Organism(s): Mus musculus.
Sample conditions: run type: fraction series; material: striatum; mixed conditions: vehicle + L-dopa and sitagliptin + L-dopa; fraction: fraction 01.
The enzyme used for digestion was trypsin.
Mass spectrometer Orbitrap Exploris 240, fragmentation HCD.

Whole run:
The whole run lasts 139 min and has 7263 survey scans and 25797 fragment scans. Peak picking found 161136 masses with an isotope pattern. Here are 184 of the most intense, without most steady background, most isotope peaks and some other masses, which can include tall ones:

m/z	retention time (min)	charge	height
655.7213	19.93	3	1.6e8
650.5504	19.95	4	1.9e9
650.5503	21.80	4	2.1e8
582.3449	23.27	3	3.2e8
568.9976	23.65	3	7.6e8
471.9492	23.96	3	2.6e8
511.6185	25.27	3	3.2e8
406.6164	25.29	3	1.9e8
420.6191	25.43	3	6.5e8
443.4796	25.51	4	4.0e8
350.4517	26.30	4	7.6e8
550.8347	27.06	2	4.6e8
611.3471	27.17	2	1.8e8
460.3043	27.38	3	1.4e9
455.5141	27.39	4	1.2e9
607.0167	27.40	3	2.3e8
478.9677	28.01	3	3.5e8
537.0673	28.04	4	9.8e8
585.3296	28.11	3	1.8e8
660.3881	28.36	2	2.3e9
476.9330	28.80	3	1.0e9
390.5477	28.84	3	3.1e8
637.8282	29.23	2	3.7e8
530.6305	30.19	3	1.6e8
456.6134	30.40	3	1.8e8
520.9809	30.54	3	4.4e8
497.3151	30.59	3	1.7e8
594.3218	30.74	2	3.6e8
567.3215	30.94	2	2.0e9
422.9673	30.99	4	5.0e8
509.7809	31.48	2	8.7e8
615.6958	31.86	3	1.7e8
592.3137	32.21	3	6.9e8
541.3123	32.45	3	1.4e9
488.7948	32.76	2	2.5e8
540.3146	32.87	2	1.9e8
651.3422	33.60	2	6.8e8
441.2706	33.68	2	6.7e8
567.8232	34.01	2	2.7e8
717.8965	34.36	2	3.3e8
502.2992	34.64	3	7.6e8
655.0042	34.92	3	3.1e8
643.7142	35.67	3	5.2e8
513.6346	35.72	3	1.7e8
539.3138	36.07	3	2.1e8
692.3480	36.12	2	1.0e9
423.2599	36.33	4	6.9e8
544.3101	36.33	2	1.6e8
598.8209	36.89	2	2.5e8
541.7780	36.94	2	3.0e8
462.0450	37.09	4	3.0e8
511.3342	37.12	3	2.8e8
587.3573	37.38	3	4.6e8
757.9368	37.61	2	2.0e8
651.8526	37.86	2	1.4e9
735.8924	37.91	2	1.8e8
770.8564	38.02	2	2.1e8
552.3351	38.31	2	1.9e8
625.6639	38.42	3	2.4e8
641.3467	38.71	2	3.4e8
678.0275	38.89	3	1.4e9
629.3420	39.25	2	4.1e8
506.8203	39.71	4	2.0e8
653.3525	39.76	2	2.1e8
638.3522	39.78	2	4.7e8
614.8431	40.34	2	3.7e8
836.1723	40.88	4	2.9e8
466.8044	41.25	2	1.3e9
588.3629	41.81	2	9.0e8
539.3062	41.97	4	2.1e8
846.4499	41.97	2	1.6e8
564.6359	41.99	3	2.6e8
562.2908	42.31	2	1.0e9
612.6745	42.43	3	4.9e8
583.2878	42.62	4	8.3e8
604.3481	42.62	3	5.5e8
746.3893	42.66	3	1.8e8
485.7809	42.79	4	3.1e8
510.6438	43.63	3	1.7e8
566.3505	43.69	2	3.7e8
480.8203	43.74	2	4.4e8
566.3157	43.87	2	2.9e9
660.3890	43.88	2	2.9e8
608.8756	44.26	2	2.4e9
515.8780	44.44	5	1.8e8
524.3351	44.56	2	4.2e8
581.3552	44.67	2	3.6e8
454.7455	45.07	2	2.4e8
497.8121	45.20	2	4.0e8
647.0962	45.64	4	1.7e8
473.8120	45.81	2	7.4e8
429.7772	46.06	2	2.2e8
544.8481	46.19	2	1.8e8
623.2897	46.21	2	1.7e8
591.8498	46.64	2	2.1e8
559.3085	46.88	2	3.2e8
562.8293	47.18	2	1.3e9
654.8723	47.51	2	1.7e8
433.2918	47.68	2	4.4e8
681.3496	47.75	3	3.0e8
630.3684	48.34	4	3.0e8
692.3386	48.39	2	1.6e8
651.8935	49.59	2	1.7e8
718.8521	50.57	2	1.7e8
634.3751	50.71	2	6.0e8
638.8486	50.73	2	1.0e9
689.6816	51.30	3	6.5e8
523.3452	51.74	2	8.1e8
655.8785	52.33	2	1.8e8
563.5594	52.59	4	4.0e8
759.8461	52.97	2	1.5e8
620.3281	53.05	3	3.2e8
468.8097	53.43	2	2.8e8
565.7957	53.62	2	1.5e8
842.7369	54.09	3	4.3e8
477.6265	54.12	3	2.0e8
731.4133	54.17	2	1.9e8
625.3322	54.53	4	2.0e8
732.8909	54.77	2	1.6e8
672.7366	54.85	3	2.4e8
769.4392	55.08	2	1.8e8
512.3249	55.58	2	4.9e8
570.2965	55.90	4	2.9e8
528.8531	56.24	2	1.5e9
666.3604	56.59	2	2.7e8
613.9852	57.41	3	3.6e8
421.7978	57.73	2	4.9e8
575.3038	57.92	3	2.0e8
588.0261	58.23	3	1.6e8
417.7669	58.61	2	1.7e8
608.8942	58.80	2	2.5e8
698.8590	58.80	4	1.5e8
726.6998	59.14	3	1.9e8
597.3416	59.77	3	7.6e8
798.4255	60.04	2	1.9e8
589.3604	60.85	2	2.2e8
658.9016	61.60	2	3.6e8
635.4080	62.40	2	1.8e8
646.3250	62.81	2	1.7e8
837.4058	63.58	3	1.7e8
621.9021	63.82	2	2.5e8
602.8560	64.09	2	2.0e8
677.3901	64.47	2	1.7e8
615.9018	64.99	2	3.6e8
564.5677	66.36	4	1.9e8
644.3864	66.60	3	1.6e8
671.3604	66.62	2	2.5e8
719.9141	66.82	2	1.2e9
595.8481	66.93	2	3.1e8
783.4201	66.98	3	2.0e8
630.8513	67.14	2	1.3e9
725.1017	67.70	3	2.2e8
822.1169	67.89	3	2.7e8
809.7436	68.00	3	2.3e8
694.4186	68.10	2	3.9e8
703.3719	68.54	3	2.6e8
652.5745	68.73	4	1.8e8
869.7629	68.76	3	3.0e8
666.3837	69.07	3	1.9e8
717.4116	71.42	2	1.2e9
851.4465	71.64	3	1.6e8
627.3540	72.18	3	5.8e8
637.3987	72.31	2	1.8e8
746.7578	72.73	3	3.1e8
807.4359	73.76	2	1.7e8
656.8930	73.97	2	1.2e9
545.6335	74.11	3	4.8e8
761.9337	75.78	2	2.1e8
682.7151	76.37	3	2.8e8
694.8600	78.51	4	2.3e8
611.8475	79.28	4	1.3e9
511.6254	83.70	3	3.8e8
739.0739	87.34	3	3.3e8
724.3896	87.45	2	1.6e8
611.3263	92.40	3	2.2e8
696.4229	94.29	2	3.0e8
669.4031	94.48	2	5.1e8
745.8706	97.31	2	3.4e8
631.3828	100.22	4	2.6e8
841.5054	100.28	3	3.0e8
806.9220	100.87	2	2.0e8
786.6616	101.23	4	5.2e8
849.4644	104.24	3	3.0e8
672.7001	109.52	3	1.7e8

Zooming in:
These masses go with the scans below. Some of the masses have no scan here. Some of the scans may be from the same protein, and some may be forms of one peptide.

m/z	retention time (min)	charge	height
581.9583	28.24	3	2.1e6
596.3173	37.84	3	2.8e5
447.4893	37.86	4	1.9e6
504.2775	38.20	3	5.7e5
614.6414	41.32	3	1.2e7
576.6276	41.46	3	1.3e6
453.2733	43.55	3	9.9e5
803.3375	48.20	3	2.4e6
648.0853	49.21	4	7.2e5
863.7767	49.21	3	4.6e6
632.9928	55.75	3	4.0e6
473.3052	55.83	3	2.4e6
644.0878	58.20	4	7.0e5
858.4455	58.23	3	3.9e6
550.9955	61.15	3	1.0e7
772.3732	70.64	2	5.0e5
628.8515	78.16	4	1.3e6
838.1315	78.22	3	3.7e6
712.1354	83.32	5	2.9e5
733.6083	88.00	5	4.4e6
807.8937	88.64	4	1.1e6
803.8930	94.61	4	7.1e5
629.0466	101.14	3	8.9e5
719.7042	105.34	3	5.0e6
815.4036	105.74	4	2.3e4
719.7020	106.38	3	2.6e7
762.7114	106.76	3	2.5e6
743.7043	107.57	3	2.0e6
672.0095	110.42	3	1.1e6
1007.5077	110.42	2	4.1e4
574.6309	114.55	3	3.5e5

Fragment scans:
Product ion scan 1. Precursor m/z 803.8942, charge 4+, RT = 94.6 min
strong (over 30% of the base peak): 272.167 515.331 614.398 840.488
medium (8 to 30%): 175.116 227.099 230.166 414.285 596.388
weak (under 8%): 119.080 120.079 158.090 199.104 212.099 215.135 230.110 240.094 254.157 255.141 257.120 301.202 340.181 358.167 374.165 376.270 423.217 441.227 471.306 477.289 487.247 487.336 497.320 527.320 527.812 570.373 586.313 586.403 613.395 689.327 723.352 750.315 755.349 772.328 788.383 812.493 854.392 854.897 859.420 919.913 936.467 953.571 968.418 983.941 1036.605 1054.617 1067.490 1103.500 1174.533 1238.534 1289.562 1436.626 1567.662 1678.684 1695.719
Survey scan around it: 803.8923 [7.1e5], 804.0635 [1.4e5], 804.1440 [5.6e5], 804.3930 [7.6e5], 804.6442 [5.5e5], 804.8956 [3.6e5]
What each peak is: 120.08 imm(F), 158.09 y1-NH3, 175.12 y1, 199.10 int PE-CO, 212.10 int TQ-H2O, 215.14 int LT, 227.10 int PE, 230.11 int TQ, 230.17 cleaved tag, 254.16 y2-H2O, 255.14 y2-NH3, 257.12 int QQ, 272.17 y2, 301.20 b1, 340.18 int PEL, 358.17 int TQQ, 414.29 b2, 441.23 int PELT, 487.34 a3, 497.32 b3-H2O, 515.33 b3, 586.40 a4, 596.39 b4-H2O, 614.40 b4, 723.35 y11-CH4SO++, 755.35 y11++, 772.33 y7-CH4SO, 812.49 a6, 840.49 b6, 953.57 b7, 1036.61 b8-H2O, 1054.62 b8
Ranked matches:
* [TMT6plex]-ALTVPELTQQMFDAK[TMT6plex]NMM[Oxidation]AAC[Carbamidomethyl]DPR (outside chance, 15%)
* [TMT6plex]-ALTVPELTQQMFDAK[TMT6plex]NM[Oxidation]MAAC[Carbamidomethyl]DPR (outside chance, 15%)
* [TMT6plex]-ALTVPELTQQMFDSK[TMT6plex]NMMAAC[Carbamidomethyl]DPR (outside chance, 5%)
* other (favoured, 65%)
From: Tubulin beta-4A chain (Tubb4a, Q9D6F9) (or a close relative), if the peptide is right

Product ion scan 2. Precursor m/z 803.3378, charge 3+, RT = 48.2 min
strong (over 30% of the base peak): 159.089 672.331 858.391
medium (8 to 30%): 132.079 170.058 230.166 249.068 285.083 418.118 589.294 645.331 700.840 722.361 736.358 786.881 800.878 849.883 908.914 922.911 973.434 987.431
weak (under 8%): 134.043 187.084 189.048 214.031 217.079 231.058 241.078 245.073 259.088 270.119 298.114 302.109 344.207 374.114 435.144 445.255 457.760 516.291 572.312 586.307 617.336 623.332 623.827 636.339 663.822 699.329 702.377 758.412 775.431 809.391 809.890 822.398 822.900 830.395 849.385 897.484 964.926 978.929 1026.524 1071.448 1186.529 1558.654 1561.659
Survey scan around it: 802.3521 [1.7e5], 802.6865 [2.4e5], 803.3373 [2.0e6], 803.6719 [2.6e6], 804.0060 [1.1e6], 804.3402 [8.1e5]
What each peak is: 134.04 y1, 159.09 imm(W), 217.08 int ED-CO, 230.17 cleaved tag, 231.06 y2-H2O, 241.08 int EE-H2O, 245.07 int ED, 249.07 y2, 259.09 int EE, 302.11 int WD, 344.21 b1, 374.11 int EDE, 435.14 y3, 445.26 b2, 457.76 b6++, 516.29 b3, 586.31 b8++, 617.34 a4, 645.33 b4, 663.82 b10-NH3++, 672.33 b10++, 700.84 b11++, 736.36 b12++, 758.41 b5, 800.88 b13++, 849.39 b14-H2O++, 849.88 b14-NH3++, 858.39 b14++, 897.48 b6-NH3, 922.91 b15++, 987.43 b16++, 1026.52 b7-NH3
Ranked matches:
* [TMT6plex]-NTAEIREQGDGAEDEEWDD (secure, 99%)
From: Arpin (Arpin, Q9D0A3)

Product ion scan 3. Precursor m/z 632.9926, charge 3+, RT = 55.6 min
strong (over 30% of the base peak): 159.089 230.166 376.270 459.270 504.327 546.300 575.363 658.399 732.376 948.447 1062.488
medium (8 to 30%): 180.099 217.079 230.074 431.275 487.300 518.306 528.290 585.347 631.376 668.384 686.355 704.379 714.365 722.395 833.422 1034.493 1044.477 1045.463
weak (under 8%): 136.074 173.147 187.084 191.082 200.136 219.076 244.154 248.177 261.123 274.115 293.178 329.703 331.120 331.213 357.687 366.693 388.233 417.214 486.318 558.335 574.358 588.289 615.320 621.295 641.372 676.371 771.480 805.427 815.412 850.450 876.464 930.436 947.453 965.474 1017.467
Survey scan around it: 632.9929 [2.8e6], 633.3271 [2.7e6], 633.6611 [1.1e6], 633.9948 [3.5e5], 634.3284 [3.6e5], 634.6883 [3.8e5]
What each peak is: 159.09 imm(W), 191.08 int M[Oxidation]A-CO, 217.08 int TD, 219.08 int M[Oxidation]A, 230.07 int DN, 230.17 cleaved tag, 244.15 y2-NH3++, 261.12 int IM[Oxidation], 274.12 int SW, 331.12 int TDN, 331.21 b1, 376.27 y1, 388.23 b2, 431.28 a3, 459.27 b3, 486.32 y2-H2O, 487.30 y2-NH3, 504.33 y2, 518.31 a4, 528.29 b4-H2O, 546.30 b4, 558.34 y3-NH3, 575.36 y3, 658.40 y4-CH4SO, 704.38 a5, 714.37 b5-H2O, 722.40 y4, 732.38 b5, 771.48 y5-CH4SO, 805.43 a6, 815.41 b6-H2O, 833.42 b6, 930.44 b7-H2O, 948.45 b7, 1034.49 a8, 1044.48 b8-H2O, 1045.46 b8-NH3, 1062.49 b8
Ranked matches:
* [TMT6plex]-TGASWTDNIM[Oxidation]AQK[TMT6plex] (secure, 99%)
From: Arpin (Arpin, Q9D0A3)

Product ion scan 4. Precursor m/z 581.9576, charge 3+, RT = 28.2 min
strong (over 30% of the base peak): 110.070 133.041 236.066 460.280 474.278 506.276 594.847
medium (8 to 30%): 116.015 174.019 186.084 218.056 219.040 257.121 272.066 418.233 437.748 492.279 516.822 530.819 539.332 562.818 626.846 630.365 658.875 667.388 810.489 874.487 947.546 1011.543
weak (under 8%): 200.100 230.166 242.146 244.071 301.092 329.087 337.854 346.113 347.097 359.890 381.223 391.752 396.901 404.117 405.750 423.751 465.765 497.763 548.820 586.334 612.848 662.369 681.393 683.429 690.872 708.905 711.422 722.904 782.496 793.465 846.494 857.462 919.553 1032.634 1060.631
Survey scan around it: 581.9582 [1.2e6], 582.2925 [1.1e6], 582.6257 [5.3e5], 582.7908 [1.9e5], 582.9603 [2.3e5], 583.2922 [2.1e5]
What each peak is: 110.07 imm(H), 133.04 imm(C(cam)), 218.06 y2-H2O, 230.17 cleaved tag, 236.07 y2, 257.12 int QAG, 346.11 y3-H2O, 347.10 y3-NH3, 404.12 y4-NH3, 437.75 b5++, 497.76 b6-NH3++, 506.28 b6++, 562.82 b7++, 626.85 b8++, 662.37 b9++, 690.87 b10++, 711.42 b4-CH4SO, 810.49 b5-CH4SO, 846.49 a5, 857.46 b5-NH3, 874.49 b5, 947.55 b6-CH4SO, 1011.54 b6, 1060.63 b7-CH4SO
Ranked matches:
* [TMT6plex]-M[Oxidation]REIVHIQAGQC[Carbamidomethyl]G (uncertain, 50%)
* [TMT6plex]-M[Oxidation]REIVHLQAGQC[Carbamidomethyl]G (uncertain, 50%)
These differ only by I and L, which have the same mass.
From: Tubulin beta-4A chain (Tubb4a, Q9D6F9) (or a close relative)

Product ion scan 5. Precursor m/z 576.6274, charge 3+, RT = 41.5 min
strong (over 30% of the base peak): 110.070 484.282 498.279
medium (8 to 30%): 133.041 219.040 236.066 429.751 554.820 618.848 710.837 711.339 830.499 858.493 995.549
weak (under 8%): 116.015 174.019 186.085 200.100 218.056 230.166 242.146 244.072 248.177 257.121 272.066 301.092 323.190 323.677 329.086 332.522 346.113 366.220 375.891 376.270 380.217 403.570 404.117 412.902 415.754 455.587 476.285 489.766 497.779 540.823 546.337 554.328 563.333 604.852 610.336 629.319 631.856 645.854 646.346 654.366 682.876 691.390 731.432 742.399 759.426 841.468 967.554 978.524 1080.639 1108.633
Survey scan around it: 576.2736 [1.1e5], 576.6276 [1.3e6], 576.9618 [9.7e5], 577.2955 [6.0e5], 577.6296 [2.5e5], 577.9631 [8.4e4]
What each peak is: 110.07 imm(H), 133.04 imm(C(cam)), 186.09 int GQ, 200.10 int QA, 218.06 y2-H2O, 230.17 cleaved tag, 236.07 y2, 242.15 int IQ, 257.12 int QAG, 323.68 b3++, 346.11 y3-H2O, 380.22 b4++, 404.12 y4-NH3, 429.75 b5++, 489.77 b6-NH3++, 498.28 b6++, 554.82 b7++, 610.34 b8-NH3++, 618.85 b8++, 629.32 b3-NH3, 645.85 b9-NH3++, 646.35 b3, 654.37 b9++, 682.88 b10++, 731.43 a4, 742.40 b4-NH3, 759.43 b4, 830.50 a5, 841.47 b5-NH3, 858.49 b5, 967.55 a6, 978.52 b6-NH3, 995.55 b6, 1080.64 a7, 1108.63 b7
Ranked matches:
* [TMT6plex]-MREIVHIQAGQC[Carbamidomethyl]G (uncertain, 50%)
* [TMT6plex]-MREIVHLQAGQC[Carbamidomethyl]G (uncertain, 50%)
These differ only by I and L, which have the same mass.
From: Tubulin beta-4A chain (Tubb4a, Q9D6F9) (or a close relative)

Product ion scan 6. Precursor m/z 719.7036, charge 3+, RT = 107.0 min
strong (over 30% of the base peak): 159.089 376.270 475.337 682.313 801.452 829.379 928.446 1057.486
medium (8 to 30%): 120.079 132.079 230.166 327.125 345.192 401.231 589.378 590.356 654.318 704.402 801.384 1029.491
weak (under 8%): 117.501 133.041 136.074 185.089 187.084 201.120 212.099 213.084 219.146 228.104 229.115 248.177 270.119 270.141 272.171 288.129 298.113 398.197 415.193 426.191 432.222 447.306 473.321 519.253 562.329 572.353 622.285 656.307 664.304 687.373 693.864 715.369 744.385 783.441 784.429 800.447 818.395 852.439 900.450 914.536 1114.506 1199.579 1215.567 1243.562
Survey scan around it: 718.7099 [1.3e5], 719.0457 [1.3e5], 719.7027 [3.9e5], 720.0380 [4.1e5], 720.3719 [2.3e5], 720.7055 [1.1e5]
What each peak is: 120.08 imm(F), 136.07 imm(Y), 159.09 imm(W), 185.09 int PN[Deamidated]-CO, 201.12 int VE-CO, 213.08 int PN[Deamidated], 229.12 int VE, 230.17 cleaved tag, 327.13 int PN[Deamidated]N, 345.19 b1, 376.27 y1, 401.23 y5++, 415.19 b2-NH3, 426.19 int PN[Deamidated]NV, 432.22 b2, 475.34 y2, 519.25 b3, 572.35 y3-NH3, 589.38 y3, 654.32 a4, 664.30 b4-H2O, 682.31 b4, 687.37 y4-NH3, 704.40 y4, 784.43 y5-NH3, 801.38 a5, 801.45 y5, 829.38 b5, 900.45 a6, 914.54 y6, 928.45 b6, 1029.49 a7, 1057.49 b7, 1215.57 a8, 1243.56 b8
Ranked matches:
* [TMT6plex]-N[Deamidated]SSYFVEWIPN[Deamidated]NVK[TMT6plex] (probable, 85%)
* [TMT6plex]-N[Deamidated]SSYFVEWIPNN[Deamidated]VK[TMT6plex] (outside chance, 10%)
The peaks do not settle the modification site.
From: Tubulin beta-4A chain (Tubb4a, Q9D6F9) (or a close relative)

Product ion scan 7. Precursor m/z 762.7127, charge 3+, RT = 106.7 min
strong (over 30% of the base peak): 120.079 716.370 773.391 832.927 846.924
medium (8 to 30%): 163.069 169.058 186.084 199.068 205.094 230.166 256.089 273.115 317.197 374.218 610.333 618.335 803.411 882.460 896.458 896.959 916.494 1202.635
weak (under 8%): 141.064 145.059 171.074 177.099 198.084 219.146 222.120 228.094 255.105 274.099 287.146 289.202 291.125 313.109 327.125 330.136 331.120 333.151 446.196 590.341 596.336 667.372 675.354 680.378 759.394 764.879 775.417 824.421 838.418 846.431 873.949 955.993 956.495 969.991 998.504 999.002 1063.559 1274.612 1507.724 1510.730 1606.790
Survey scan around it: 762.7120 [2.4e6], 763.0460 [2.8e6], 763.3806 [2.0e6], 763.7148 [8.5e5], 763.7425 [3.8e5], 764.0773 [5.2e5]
What each peak is: 120.08 imm(F), 145.06 y2-H2O, 163.07 y2, 177.10 int FG-CO, 186.08 int GQ, 205.09 int FG, 230.17 cleaved tag, 273.12 y3-H2O, 274.10 y3-NH3, 289.20 a1, 291.13 y3, 317.20 b1, 327.13 int PDN, 330.14 y4-H2O, 331.12 y4-NH3, 333.15 int FGQ, 374.22 b2, 590.34 a4, 610.33 b9++, 618.34 b4, 675.35 b5, 716.37 b11++, 764.88 b12-NH3++, 773.39 b12++, 775.42 a6, 803.41 b6, 838.42 b13-NH3++, 846.92 b13++, 896.46 b14++, 896.96 b14++ M+1, 916.49 b7, 969.99 b15++, 998.50 b16++, 999.00 b16++ M+1, 1063.56 b8, 1202.64 b9-NH3
Ranked matches:
* [TMT6plex]-SGPFGQIFRPDNFVFGQSG (secure, 99%)
From: Tubulin beta-4A chain (Tubb4a, Q9D6F9) (or a close relative)

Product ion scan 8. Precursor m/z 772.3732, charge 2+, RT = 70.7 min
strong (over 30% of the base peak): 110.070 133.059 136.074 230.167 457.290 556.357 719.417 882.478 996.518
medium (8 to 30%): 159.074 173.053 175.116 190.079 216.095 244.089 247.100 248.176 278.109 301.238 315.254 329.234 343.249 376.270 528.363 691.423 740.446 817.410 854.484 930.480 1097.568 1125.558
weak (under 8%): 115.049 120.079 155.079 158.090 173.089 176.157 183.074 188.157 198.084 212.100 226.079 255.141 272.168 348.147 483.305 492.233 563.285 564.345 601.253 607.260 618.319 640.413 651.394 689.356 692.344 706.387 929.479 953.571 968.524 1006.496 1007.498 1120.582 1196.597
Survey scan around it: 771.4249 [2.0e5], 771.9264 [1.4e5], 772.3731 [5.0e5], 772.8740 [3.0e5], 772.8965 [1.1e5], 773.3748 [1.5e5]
What each peak is: 115.05 y1-H2O, 133.06 y1, 136.07 imm(Y), 155.08 int AT-H2O, 159.07 int TG, 173.05 y2-NH3, 173.09 int AT, 190.08 y2, 198.08 int TGG-H2O, 216.10 int TGG, 226.08 int NE-H2O, 230.17 cleaved tag, 244.09 int NE, 247.10 y3, 278.11 int YN, 315.25 a1, 343.25 b1, 348.15 y4, 457.29 b2, 528.36 a3, 556.36 b3, 691.42 a4, 719.42 b4, 854.48 a5, 882.48 b5, 968.52 a6, 996.52 b6, 1097.57 a7, 1125.56 b7, 1196.60 b8
Ranked matches:
* [TMT6plex]-INVYYNEATGGN (secure, 99%)
From: Tubulin beta-4A chain (Tubb4a, Q9D6F9)

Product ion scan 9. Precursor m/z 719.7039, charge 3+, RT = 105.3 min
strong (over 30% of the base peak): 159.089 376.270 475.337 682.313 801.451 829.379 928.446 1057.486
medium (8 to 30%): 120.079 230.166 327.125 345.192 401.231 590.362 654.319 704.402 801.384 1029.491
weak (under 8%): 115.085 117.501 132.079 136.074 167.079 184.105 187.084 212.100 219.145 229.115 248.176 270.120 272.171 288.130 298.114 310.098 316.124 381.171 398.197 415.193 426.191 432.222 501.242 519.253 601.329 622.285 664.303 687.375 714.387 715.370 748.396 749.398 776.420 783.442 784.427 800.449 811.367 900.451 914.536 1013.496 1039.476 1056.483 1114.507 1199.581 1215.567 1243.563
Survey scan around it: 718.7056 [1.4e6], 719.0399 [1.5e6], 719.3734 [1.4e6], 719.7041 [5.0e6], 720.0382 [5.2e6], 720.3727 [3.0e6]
The same precursor as scan 6, but 2 min earlier. A modification may sit on another residue here, which would move the fragments between the two sites. The peaks in common include scan 6's b7, b8, y1, y2, y4, y5, y5++ and y6.
What each peak is: 120.08 imm(F), 136.07 imm(Y), 159.09 imm(W), 184.11 int PN-CO, 212.10 int PN, 229.12 int VE, 230.17 cleaved tag, 288.13 int EW-CO, 298.11 int EW-H2O, 316.12 int EW, 327.13 int PNN[Deamidated], 345.19 b1, 376.27 y1, 401.23 y5++, 415.19 b2-NH3, 426.19 int PNN[Deamidated]V, 432.22 b2, 475.34 y2, 501.24 b3-H2O, 519.25 b3, 590.36 y3, 654.32 a4, 664.30 b4-H2O, 682.31 b4, 687.38 y4-NH3, 704.40 y4, 784.43 y5-NH3, 801.38 a5, 801.45 y5, 811.37 b5-H2O, 829.38 b5, 900.45 a6, 914.54 y6, 928.45 b6, 1029.49 a7, 1039.48 b7-H2O, 1057.49 b7, 1215.57 a8, 1243.56 b8
Ranked matches:
* [TMT6plex]-N[Deamidated]SSYFVEWIPNN[Deamidated]VK[TMT6plex] (secure, 98%)
From: Tubulin beta-4A chain (Tubb4a, Q9D6F9) (or a close relative)

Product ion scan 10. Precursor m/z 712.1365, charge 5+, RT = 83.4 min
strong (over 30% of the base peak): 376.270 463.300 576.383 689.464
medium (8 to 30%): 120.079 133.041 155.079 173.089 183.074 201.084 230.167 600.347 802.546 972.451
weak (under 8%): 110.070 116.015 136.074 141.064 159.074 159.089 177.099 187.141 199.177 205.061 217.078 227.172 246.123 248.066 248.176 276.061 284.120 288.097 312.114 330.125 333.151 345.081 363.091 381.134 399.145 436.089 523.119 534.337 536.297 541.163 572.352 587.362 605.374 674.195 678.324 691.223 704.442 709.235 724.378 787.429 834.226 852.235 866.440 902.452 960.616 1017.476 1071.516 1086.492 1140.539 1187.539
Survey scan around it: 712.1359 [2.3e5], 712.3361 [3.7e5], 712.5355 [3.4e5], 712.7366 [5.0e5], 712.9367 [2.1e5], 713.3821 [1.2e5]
What each peak is: 110.07 imm(H), 120.08 imm(F), 133.04 imm(C(cam)), 141.06 int GT-H2O, 159.07 int GT, 173.09 a2, 183.07 b2-H2O, 199.18 int LL-CO, 201.08 b2, 205.06 int GM[Oxidation], 217.08 int ES, 227.17 int LL, 230.17 cleaved tag, 248.07 int SC[Carbamidomethyl], 276.06 int C[Carbamidomethyl]D, 312.11 b3-H2O, 330.13 b3, 333.15 int QGF, 345.08 int SC[Carbamidomethyl]D-H2O, 363.09 int SC[Carbamidomethyl]D, 376.27 y1, 399.15 b4-H2O, 436.09 int C[Carbamidomethyl]DC[Carbamidomethyl], 463.30 y2, 523.12 int SC[Carbamidomethyl]DC[Carbamidomethyl], 576.38 y3, 674.20 b6-H2O, 689.46 y4, 802.55 y5, 834.23 b7-H2O, 852.24 b7, 960.62 y7
Ranked matches:
* EAESC[Carbamidomethyl]DC[Carbamidomethyl]LQGFQLTHSLGGGTGSGM[Oxidation]GTLLISK[TMT6plex] (probable, 90%)
From: Tubulin beta-4A chain (Tubb4a, Q9D6F9) (or a close relative)

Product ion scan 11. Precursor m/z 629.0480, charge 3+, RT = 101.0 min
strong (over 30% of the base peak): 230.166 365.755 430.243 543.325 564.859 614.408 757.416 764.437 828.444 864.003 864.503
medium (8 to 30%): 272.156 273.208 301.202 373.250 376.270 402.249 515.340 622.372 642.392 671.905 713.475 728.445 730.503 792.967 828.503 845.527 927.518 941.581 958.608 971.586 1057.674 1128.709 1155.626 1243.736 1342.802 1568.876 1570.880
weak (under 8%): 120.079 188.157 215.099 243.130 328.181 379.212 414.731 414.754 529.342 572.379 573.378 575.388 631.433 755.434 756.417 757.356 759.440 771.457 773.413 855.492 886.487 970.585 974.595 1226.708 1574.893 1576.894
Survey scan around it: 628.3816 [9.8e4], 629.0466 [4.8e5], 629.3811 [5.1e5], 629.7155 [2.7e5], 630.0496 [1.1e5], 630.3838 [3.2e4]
What each peak is: 215.10 int VD, 230.17 cleaved tag, 243.13 int EL, 273.21 a1, 301.20 b1, 328.18 int LVD, 365.76 y4++, 376.27 y1, 402.25 a2, 414.75 y5-NH3++, 430.24 b2, 529.34 y7++, 543.33 b3, 564.86 y8++, 614.41 y3-NH3, 622.37 y9++, 631.43 y3, 642.39 b4, 671.91 y10++, 713.48 y4-NH3, 728.45 y11++, 730.50 y4, 755.43 b12++, 757.42 b5, 792.97 y12++, 828.50 y5-NH3, 845.53 y5, 927.52 b7, 941.58 y6-NH3, 958.61 y6, 1057.67 y7, 1128.71 y8, 1155.63 b9, 1226.71 y9-NH3, 1243.74 y9, 1342.80 y10
Ranked matches:
* [TMT6plex]-AELVDAVLDVVRK[TMT6plex] (secure, 99%)
From: Tubulin beta-4A chain (Tubb4a, Q9D6F9)

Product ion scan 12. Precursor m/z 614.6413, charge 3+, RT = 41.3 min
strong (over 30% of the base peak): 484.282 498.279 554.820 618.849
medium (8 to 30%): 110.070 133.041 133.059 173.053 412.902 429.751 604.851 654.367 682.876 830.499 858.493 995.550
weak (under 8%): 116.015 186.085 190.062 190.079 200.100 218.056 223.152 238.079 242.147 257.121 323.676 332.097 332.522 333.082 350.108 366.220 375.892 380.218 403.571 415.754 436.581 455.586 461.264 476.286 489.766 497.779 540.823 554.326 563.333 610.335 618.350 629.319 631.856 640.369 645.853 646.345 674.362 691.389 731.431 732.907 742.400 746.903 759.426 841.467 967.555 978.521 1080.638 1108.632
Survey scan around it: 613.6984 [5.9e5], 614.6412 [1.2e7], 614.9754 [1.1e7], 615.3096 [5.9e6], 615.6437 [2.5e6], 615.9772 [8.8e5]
What each peak is: 110.07 imm(H), 133.04 imm(C(cam)), 133.06 y1, 173.05 y2-NH3, 186.09 int GQ, 190.06 int C[Carbamidomethyl]G-CO, 190.08 y2, 200.10 int QA, 218.06 int C[Carbamidomethyl]G, 242.15 int IQ, 257.12 int QAG, 323.68 b3++, 332.10 y3-H2O, 333.08 y3-NH3, 350.11 y3, 380.22 b4++, 429.75 b5++, 489.77 b6-NH3++, 498.28 b6++, 554.82 b7++, 610.34 b8-NH3++, 618.35 a3, 618.85 b8++, 629.32 b3-NH3, 645.85 b9-NH3++, 646.35 b3, 654.37 b9++, 674.36 b10-NH3++, 682.88 b10++, 731.43 a4, 742.40 b4-NH3, 746.90 b11++, 759.43 b4, 830.50 a5, 841.47 b5-NH3, 858.49 b5, 967.56 a6, 978.52 b6-NH3, 995.55 b6, 1080.64 a7, 1108.63 b7
Ranked matches:
* [TMT6plex]-MREIVHIQAGQC[Carbamidomethyl]GN (uncertain, 50%)
* [TMT6plex]-MREIVHLQAGQC[Carbamidomethyl]GN (uncertain, 50%)
These differ only by I and L, which have the same mass.
From: Tubulin beta-4A chain (Tubb4a, Q9D6F9) (or a close relative)

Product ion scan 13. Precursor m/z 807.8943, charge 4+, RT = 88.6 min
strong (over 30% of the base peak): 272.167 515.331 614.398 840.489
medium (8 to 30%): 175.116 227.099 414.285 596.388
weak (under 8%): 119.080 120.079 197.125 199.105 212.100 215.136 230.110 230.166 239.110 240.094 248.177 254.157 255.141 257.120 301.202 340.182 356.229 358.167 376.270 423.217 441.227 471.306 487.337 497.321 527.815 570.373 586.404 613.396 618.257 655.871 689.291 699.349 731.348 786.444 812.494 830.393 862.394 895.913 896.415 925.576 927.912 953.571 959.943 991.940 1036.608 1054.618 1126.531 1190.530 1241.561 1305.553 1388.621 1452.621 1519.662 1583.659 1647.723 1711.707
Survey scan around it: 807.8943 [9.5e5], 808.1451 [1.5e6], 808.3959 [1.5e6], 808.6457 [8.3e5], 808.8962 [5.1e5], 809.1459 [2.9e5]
What each peak is: 120.08 imm(F), 175.12 y1, 197.13 int VP, 199.11 int PE-CO, 212.10 int TQ-H2O, 215.14 int LT, 227.10 int PE, 230.11 int TQ, 230.17 cleaved tag, 254.16 y2-H2O, 255.14 y2-NH3, 257.12 int QQ, 272.17 y2, 301.20 b1, 340.18 int PEL, 358.17 int TQQ, 414.29 b2, 441.23 int PELT, 487.34 a3, 497.32 b3-H2O, 515.33 b3, 586.40 a4, 596.39 b4-H2O, 614.40 b4, 618.26 y5, 689.29 y6, 812.49 a6, 840.49 b6, 925.58 a7, 953.57 b7, 1036.61 b8-H2O, 1054.62 b8
Ranked matches:
* [TMT6plex]-ALTVPELTQQMFDSK[TMT6plex]NM[Oxidation]MAAC[Carbamidomethyl]DPR (favoured, 70%)
* [TMT6plex]-ALTVPELTQQMFDAK[TMT6plex]NM[Dioxidation]MAAC[Carbamidomethyl]DPR (outside chance, 5%)
* [TMT6plex]-ALTVPELTQQMFDAK[TMT6plex]NMM[Dioxidation]AAC[Carbamidomethyl]DPR (outside chance, 5%)
* other (outside chance, 20%)
From: Tubulin beta-2A chain (Tubb2a, Q7TMM9) (or a close relative), if the peptide is right

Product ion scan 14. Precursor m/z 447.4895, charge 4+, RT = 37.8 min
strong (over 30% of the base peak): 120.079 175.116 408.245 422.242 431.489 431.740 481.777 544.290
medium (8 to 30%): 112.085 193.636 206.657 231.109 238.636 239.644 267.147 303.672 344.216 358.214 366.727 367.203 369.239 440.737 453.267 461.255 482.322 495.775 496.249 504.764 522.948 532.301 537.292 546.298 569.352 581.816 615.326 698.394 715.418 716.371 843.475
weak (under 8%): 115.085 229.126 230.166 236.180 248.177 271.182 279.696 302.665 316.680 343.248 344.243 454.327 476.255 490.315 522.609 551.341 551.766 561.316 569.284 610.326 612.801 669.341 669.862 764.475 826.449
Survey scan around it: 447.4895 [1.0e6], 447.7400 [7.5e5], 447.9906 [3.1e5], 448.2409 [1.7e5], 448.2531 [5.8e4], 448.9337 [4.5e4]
What each peak is: 112.09 imm(R-NH3), 120.08 imm(F), 175.12 y1, 193.64 b1++, 230.17 cleaved tag, 239.64 y3++, 358.21 b4++, 422.24 b5++, 431.49 prec-CH4SO++++, 431.74 prec-CH4SO++++ M+1, 461.26 y3-NH3, 482.32 b2-NH3, 495.78 b6++, 537.29 b7-H2O++, 546.30 b7++, 561.32 y4-CH4SO, 569.35 b3-NH3, 581.82 b8++, 698.39 b4-NH3, 715.42 b4, 826.45 b5-NH3, 843.48 b5
Ranked matches:
* [TMT6plex]-RISEQFTAM[Oxidation]FRR (secure, 99%)
From: Tubulin beta-4A chain (Tubb4a, Q9D6F9) (or a close relative)

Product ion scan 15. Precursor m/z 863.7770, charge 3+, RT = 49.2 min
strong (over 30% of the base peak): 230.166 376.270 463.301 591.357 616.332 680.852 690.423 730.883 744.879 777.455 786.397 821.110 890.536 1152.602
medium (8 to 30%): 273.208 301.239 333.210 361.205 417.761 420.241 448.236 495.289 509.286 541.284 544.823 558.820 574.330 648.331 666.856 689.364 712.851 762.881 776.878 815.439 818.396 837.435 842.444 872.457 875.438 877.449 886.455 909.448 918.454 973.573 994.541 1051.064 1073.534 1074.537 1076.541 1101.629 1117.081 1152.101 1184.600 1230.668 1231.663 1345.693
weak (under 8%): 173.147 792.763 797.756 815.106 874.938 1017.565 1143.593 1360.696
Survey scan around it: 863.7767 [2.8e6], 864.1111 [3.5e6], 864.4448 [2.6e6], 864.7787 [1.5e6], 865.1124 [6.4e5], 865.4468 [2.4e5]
What each peak is: 230.17 cleaved tag, 333.21 a1, 361.21 b1, 376.27 y1, 420.24 a2, 448.24 b2, 463.30 y2, 541.28 b5++, 574.33 y3-NH3, 591.36 y3, 648.33 b7++, 690.42 y4, 712.85 b8++, 776.88 b9++, 777.46 y5, 842.44 prec-CH4SO+++, 890.54 y6, 973.57 y7-CH4SO, 1017.57 b5-CH4SO, 1101.63 y8-CH4SO, 1230.67 y9-CH4SO, 1231.66 b7-CH4SO, 1345.69 y10-CH4SO, 1360.70 b8-CH4SO
Ranked matches:
* [TMT6plex]-MSM[Oxidation]K[TMT6plex]EVDEQM[Oxidation]LSVQSK[TMT6plex] (secure, 98%)
From: Tubulin beta-4A chain (Tubb4a, Q9D6F9)

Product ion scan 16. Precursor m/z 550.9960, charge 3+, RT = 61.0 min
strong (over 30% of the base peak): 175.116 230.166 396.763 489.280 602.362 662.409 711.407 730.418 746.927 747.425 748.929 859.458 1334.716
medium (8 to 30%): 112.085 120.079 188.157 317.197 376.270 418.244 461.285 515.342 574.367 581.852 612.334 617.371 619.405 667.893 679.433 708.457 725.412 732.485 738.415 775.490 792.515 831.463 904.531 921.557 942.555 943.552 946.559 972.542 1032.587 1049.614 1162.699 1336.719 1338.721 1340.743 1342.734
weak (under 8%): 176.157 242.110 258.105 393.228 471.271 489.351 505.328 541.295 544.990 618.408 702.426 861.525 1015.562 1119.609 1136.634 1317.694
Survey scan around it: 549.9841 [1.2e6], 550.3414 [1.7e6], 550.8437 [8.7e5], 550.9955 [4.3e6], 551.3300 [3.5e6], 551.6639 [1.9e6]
What each peak is: 112.09 imm(R-NH3), 120.08 imm(F), 175.12 y1, 230.17 cleaved tag, 258.11 int QE, 317.20 b1, 396.76 y4++, 418.24 b2, 461.29 y5++, 471.27 b3-H2O, 489.28 b3, 505.33 int FK[TMT6plex], 515.34 y2-NH3, 544.99 prec-H2O+++, 574.37 a4, 581.85 y7++, 602.36 b4, 617.37 y8++, 618.41 int LFK[TMT6plex], 662.41 y3-NH3, 667.89 y9++, 679.43 y3, 702.43 a5, 730.42 b5, 775.49 y4-NH3, 792.52 y4, 831.46 a6, 859.46 b6, 904.53 y5-NH3, 921.56 y5, 972.54 b7, 1032.59 y6-NH3, 1049.61 y6, 1119.61 b8, 1162.70 y7
Ranked matches:
* [TMT6plex]-STAIQELFK[TMT6plex]R (secure, 99%)
From: Tubulin beta-4A chain (Tubb4a, Q9D6F9) (or a close relative)

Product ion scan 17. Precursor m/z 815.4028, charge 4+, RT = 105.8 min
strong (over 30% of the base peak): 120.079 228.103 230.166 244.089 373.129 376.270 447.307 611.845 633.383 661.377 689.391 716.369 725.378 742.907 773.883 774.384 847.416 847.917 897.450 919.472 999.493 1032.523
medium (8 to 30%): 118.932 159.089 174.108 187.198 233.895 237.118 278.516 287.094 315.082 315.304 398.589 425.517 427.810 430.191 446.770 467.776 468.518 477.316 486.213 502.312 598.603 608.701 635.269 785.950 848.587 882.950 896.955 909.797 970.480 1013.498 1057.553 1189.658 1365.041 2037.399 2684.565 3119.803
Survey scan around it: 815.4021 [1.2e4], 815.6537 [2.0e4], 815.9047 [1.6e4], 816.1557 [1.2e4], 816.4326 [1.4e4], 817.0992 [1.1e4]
What each peak is: 120.08 imm(F), 159.09 imm(W), 230.17 cleaved tag, 287.09 int GNN[Deamidated], 376.27 y1, 447.31 y2, 633.38 y3, 716.37 b11++, 773.88 b12++, 774.38 y13-H2O++, 847.42 b13++, 847.92 y14-H2O++, 896.96 b14++, 897.45 b14++ M+1, 919.47 y6, 970.48 b15++
Ranked matches:
* [TMT6plex]-SGPFGQIFRPDN[Deamidated]FVFGQSGAGNN[Deamidated]WAK[TMT6plex] (uncertain, 60%)
* [TMT6plex]-SGPFGQIFRPDN[Deamidated]FVFGQSGAGN[Deamidated]NWAK[TMT6plex] (outside chance, 25%)
The peaks do not settle the modification site.
From: Tubulin beta-4A chain (Tubb4a, Q9D6F9) (or a close relative)

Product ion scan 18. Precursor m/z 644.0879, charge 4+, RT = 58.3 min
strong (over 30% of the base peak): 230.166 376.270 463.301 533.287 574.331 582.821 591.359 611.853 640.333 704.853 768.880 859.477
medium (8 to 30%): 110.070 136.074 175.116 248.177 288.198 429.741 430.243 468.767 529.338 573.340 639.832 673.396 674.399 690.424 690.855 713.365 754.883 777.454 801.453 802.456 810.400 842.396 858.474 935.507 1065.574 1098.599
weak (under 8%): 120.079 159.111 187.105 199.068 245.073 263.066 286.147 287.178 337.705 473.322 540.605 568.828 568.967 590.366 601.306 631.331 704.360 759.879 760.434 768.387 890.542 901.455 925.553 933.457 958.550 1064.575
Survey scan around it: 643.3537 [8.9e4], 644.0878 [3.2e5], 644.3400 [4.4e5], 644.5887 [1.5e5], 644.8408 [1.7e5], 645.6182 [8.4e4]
Against scan 15, this peptide measures about 15.99 Da lighter. The peaks in common include that scan's y1, y2, y3, y4, y5 and y6. Shifted by that mass, divided by the ion's charge: scan 15's b5++ to 533.29, b7++ to 640.33, b8++ to 704.85, b9++ to 768.88.
What each peak is: 159.11 int SV-CO, 187.11 int SV, 230.17 cleaved tag, 245.07 int DE, 287.18 y3-H2O++, 376.27 y1, 463.30 y2, 468.77 b4++, 533.29 b5++, 574.33 y3-NH3, 582.82 b6++, 591.36 y3, 631.33 b7-H2O++, 639.83 prec-NH3++++, 640.33 b7++, 673.40 y4-NH3, 690.42 y4, 704.85 b8++, 754.88 y11++, 759.88 b9-H2O++, 760.43 y5-NH3, 768.88 b9++, 777.45 y5, 810.40 y12-H2O++, 842.40 b10++, 890.54 y6, 933.46 b12-H2O++, 1065.57 b5
Ranked matches:
* [TMT6plex]-MSMK[TMT6plex]EVDEQM[Oxidation]LSVQSK[TMT6plex] (secure, 99%)
From: Tubulin beta-4A chain (Tubb4a, Q9D6F9)

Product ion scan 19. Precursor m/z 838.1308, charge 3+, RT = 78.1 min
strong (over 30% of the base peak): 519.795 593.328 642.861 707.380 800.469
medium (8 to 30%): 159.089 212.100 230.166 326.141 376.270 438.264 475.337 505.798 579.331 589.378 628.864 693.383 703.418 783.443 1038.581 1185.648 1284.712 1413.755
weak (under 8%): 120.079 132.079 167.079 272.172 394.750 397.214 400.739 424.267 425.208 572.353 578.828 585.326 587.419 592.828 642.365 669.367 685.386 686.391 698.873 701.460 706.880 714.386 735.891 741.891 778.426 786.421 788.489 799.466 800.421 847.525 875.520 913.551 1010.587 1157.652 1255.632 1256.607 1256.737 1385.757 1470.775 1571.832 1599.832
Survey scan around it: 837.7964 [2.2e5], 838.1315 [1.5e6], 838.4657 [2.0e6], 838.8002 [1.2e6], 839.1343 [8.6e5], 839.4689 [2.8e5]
Against scan 6, this peptide measures about 355.28 Da heavier. The peaks in common include that scan's y1, y2 and y3.
What each peak is: 120.08 imm(F), 159.09 imm(W), 212.10 int PN, 230.17 cleaved tag, 326.14 int PNN, 376.27 y1, 394.75 b3++, 397.21 int WIP, 400.74 y5++, 425.21 int PNNV, 438.26 b4++, 475.34 y2, 519.80 b5++, 572.35 y3-NH3, 587.42 b1, 589.38 y3, 593.33 b6++, 642.86 b7++, 686.39 y4-NH3, 698.87 b8-NH3++, 701.46 b2, 703.42 y4, 707.38 b8++, 783.44 y5-NH3, 788.49 b3, 800.42 b9++, 800.47 y5, 847.53 a4, 875.52 b4, 913.55 y6, 1010.59 a5, 1038.58 b5, 1157.65 a6, 1185.65 b6, 1284.71 b7, 1385.76 a8, 1413.76 b8, 1571.83 a9, 1599.83 b9
Ranked matches:
* [TMT6plex]-K[TMT6plex]NSSYFVEWIPNNVK[TMT6plex] (secure, 99%)
From: Tubulin beta-4A chain (Tubb4a, Q9D6F9) (or a close relative)

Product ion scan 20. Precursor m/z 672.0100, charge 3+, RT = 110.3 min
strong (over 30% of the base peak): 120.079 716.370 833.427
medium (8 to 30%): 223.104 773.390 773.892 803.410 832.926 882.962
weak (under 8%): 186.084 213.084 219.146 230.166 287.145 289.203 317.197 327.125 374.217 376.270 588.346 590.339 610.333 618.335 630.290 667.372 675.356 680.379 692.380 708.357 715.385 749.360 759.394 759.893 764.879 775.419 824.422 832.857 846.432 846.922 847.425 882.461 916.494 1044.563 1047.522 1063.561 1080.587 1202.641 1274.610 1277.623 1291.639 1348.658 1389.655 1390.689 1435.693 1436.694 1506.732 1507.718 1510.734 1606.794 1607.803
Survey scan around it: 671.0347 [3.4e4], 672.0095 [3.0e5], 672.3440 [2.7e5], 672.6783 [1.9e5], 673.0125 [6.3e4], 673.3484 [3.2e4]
Compared with scan 7, this peptide measures about 272.11 Da lighter. Shared peaks include scan 7's b5, b6, b7, b8, b9++, b11++, b12++ and b13++.
What each peak is: 120.08 imm(F), 186.08 int GQ, 213.08 int PD, 223.10 y2, 230.17 cleaved tag, 289.20 a1, 317.20 b1, 327.13 int PDN, 374.22 b2, 590.34 a4, 610.33 b9++, 618.34 b4, 675.36 b5, 716.37 b11++, 764.88 b12-NH3++, 773.39 b12++, 773.89 b12++ M+1, 775.42 a6, 803.41 b6, 846.92 b13++, 847.43 b13++ M+1, 916.49 b7, 1063.56 b8, 1202.64 b9-NH3
Ranked matches:
* [TMT6plex]-SGPFGQIFRPDNFVFG (secure, 99%)
From: Tubulin beta-4A chain (Tubb4a, Q9D6F9) (or a close relative)

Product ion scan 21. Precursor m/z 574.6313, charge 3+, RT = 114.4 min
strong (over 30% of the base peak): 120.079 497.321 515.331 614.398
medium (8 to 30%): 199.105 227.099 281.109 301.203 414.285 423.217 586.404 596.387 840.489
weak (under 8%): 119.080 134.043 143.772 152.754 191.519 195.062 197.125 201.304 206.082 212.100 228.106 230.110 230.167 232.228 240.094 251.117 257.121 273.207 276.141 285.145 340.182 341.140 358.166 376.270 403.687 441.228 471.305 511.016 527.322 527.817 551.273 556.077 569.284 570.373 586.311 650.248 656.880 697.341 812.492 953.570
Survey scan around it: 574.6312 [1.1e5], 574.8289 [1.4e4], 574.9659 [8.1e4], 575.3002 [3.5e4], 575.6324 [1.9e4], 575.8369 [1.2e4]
What each peak is: 120.08 imm(F), 134.04 y1, 197.13 int VP, 199.11 int PE-CO, 212.10 int TQ-H2O, 227.10 int PE, 230.11 int TQ, 230.17 cleaved tag, 257.12 int QQ, 273.21 a1, 281.11 y2, 301.20 b1, 340.18 int PEL, 358.17 int TQQ, 414.29 b2, 441.23 int PELT, 497.32 b3-H2O, 515.33 b3, 569.28 int PELTQ, 586.40 a4, 596.39 b4-H2O, 614.40 b4, 650.25 y5-H2O, 697.34 int PELTQQ, 812.49 a6, 840.49 b6, 953.57 b7
Ranked matches:
* [TMT6plex]-ALTVPELTQQMFD (secure, 99%)
From: Tubulin beta-4A chain (Tubb4a, Q9D6F9) (or a close relative)

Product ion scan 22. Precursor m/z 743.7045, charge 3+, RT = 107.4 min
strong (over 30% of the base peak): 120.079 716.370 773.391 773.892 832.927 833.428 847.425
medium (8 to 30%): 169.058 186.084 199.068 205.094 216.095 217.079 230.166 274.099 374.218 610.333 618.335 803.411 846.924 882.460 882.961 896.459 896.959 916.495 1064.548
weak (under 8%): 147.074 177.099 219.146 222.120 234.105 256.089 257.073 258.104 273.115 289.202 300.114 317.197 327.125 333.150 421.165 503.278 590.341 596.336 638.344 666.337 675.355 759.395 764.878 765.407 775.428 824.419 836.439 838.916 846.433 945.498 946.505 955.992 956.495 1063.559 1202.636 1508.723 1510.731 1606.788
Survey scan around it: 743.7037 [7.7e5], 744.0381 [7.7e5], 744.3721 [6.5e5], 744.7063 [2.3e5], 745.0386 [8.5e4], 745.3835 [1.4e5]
Relative to scan 7, this peptide measures about 57.02 Da lighter. The peaks in common include scan 7's b6, b7, b8, b9++, b11++, b12++, b13++ and b14++. Shifted by that mass: scan 7's y3 to 234.11 (y2 here).
What each peak is: 120.08 imm(F), 177.10 int FG-CO, 186.08 int GQ, 205.09 int FG, 216.10 y2-H2O, 217.08 y2-NH3, 230.17 cleaved tag, 234.11 y2, 273.12 y3-H2O, 274.10 y3-NH3, 289.20 a1, 317.20 b1, 327.13 int PDN, 333.15 int FGQ, 374.22 b2, 421.17 y4-NH3, 590.34 a4, 610.33 b9++, 618.34 b4, 675.36 b5, 716.37 b11++, 764.88 b12-NH3++, 773.39 b12++, 773.89 b12++ M+1, 803.41 b6, 846.92 b13++, 847.43 b13++ M+1, 896.46 b14++, 896.96 b14++ M+1, 916.50 b7, 1063.56 b8, 1202.64 b9-NH3
Ranked matches:
* [TMT6plex]-SGPFGQIFRPDNFVFGQS (secure, 99%)
From: Tubulin beta-4A chain (Tubb4a, Q9D6F9) (or a close relative)

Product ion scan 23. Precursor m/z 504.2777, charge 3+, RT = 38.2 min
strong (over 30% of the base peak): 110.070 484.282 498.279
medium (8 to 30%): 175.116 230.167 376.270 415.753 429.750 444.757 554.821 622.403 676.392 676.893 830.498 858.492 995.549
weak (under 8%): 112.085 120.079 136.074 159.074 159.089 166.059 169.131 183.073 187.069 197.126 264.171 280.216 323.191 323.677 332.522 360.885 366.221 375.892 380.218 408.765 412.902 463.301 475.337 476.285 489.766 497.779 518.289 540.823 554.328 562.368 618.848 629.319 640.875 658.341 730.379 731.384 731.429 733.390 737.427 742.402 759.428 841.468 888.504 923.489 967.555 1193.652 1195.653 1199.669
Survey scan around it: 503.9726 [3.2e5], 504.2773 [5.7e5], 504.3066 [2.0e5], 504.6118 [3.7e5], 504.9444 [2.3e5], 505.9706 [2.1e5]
What each peak is: 110.07 imm(H), 112.09 imm(R-NH3), 187.07 y2-NH3, 230.17 cleaved tag, 323.68 b3++, 380.22 b4++, 429.75 b5++, 489.77 b6-NH3++, 498.28 b6++, 554.82 b7++, 618.85 b8++, 629.32 b3-NH3, 731.43 a4, 742.40 b4-NH3, 759.43 b4, 830.50 a5, 841.47 b5-NH3, 858.49 b5, 967.56 a6, 995.55 b6
Ranked matches:
* [TMT6plex]-MREIVHIQAGQ (uncertain, 50%)
* [TMT6plex]-MREIVHLQAGQ (uncertain, 50%)
These differ only by I and L, which have the same mass.
From: Tubulin beta-4A chain (Tubb4a, Q9D6F9) (or a close relative)

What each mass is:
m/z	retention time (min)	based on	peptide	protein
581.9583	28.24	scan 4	[TMT6plex]-M[Oxidation]REIVHIQAGQC[Carbamidomethyl]G (I or L uncertain)	Tubb4a (or a close relative)
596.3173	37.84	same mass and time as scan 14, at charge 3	[TMT6plex]-RISEQFTAM[Oxidation]FRR	Tubb4a (or a close relative)
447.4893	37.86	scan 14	[TMT6plex]-RISEQFTAM[Oxidation]FRR	Tubb4a (or a close relative)
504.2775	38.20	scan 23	[TMT6plex]-MREIVHIQAGQ (I or L uncertain)	Tubb4a (or a close relative)
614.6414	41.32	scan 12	[TMT6plex]-MREIVHIQAGQC[Carbamidomethyl]GN (I or L uncertain)	Tubb4a (or a close relative)
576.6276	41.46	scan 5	[TMT6plex]-MREIVHIQAGQC[Carbamidomethyl]G (I or L uncertain)	Tubb4a (or a close relative)
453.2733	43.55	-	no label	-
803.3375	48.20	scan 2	[TMT6plex]-NTAEIREQGDGAEDEEWDD	Arpin
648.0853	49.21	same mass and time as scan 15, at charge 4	[TMT6plex]-MSM[Oxidation]K[TMT6plex]EVDEQM[Oxidation]LSVQSK[TMT6plex]	Tubb4a
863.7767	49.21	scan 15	[TMT6plex]-MSM[Oxidation]K[TMT6plex]EVDEQM[Oxidation]LSVQSK[TMT6plex]	Tubb4a
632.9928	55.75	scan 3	[TMT6plex]-TGASWTDNIM[Oxidation]AQK[TMT6plex]	Arpin
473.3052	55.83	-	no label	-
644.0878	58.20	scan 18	[TMT6plex]-MSMK[TMT6plex]EVDEQM[Oxidation]LSVQSK[TMT6plex]	Tubb4a
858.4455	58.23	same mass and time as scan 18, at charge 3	[TMT6plex]-MSMK[TMT6plex]EVDEQM[Oxidation]LSVQSK[TMT6plex]	Tubb4a
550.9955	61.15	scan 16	[TMT6plex]-STAIQELFK[TMT6plex]R	Tubb4a (or a close relative)
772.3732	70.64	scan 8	[TMT6plex]-INVYYNEATGGN	Tubb4a
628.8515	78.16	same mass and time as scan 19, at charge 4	[TMT6plex]-K[TMT6plex]NSSYFVEWIPNNVK[TMT6plex]	Tubb4a (or a close relative)
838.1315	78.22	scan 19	[TMT6plex]-K[TMT6plex]NSSYFVEWIPNNVK[TMT6plex]	Tubb4a (or a close relative)
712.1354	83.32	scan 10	EAESC[Carbamidomethyl]DC[Carbamidomethyl]LQGFQLTHSLGGGTGSGM[Oxidation]GTLLISK[TMT6plex]	Tubb4a (or a close relative)
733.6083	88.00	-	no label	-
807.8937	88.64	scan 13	[TMT6plex]-ALTVPELTQQMFDSK[TMT6plex]NM[Oxidation]MAAC[Carbamidomethyl]DPR (uncertain)	Tubb2a (or a close relative), if the peptide is right
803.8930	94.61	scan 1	[TMT6plex]-ALTVPELTQQMFDAK[TMT6plex]NMM[Oxidation]AAC[Carbamidomethyl]DPR (only a guess)	Tubb4a (or a close relative), if the peptide is right
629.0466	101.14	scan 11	[TMT6plex]-AELVDAVLDVVRK[TMT6plex]	Tubb4a
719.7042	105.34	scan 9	[TMT6plex]-N[Deamidated]SSYFVEWIPNN[Deamidated]VK[TMT6plex]	Tubb4a (or a close relative)
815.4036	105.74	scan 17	[TMT6plex]-SGPFGQIFRPDN[Deamidated]FVFGQSGAGNN[Deamidated]WAK[TMT6plex] (site uncertain)	Tubb4a (or a close relative)
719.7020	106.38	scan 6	[TMT6plex]-N[Deamidated]SSYFVEWIPN[Deamidated]NVK[TMT6plex] (site uncertain)	Tubb4a (or a close relative)
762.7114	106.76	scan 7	[TMT6plex]-SGPFGQIFRPDNFVFGQSG	Tubb4a (or a close relative)
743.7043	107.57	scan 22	[TMT6plex]-SGPFGQIFRPDNFVFGQS	Tubb4a (or a close relative)
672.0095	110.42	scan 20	[TMT6plex]-SGPFGQIFRPDNFVFG	Tubb4a (or a close relative)
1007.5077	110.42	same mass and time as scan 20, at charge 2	[TMT6plex]-SGPFGQIFRPDNFVFG	Tubb4a (or a close relative)
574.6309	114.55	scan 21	[TMT6plex]-ALTVPELTQQMFD	Tubb4a (or a close relative)

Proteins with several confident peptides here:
- Scans 2 and 3: 2 peptides of Arpin (Arpin, Q9D0A3). These scans cover residues 191-203 and 208-226 of its 226 residues.
- Scans 4, 5, 6, 7, 8, 9, 10, 11, 12, 14, 15, 16, 17, 18, 19, 20, 21, 22 and 23: 16 peptides of Tubulin beta-4A chain (Tubb4a, Q9D6F9). These scans cover residues 1-14, 47-58, 78-103, 110-154, 283-295, 321-350 and 371-391 of its 444 residues. 13 of the peptides could also come from a close relative. Scan 1 may belong here too.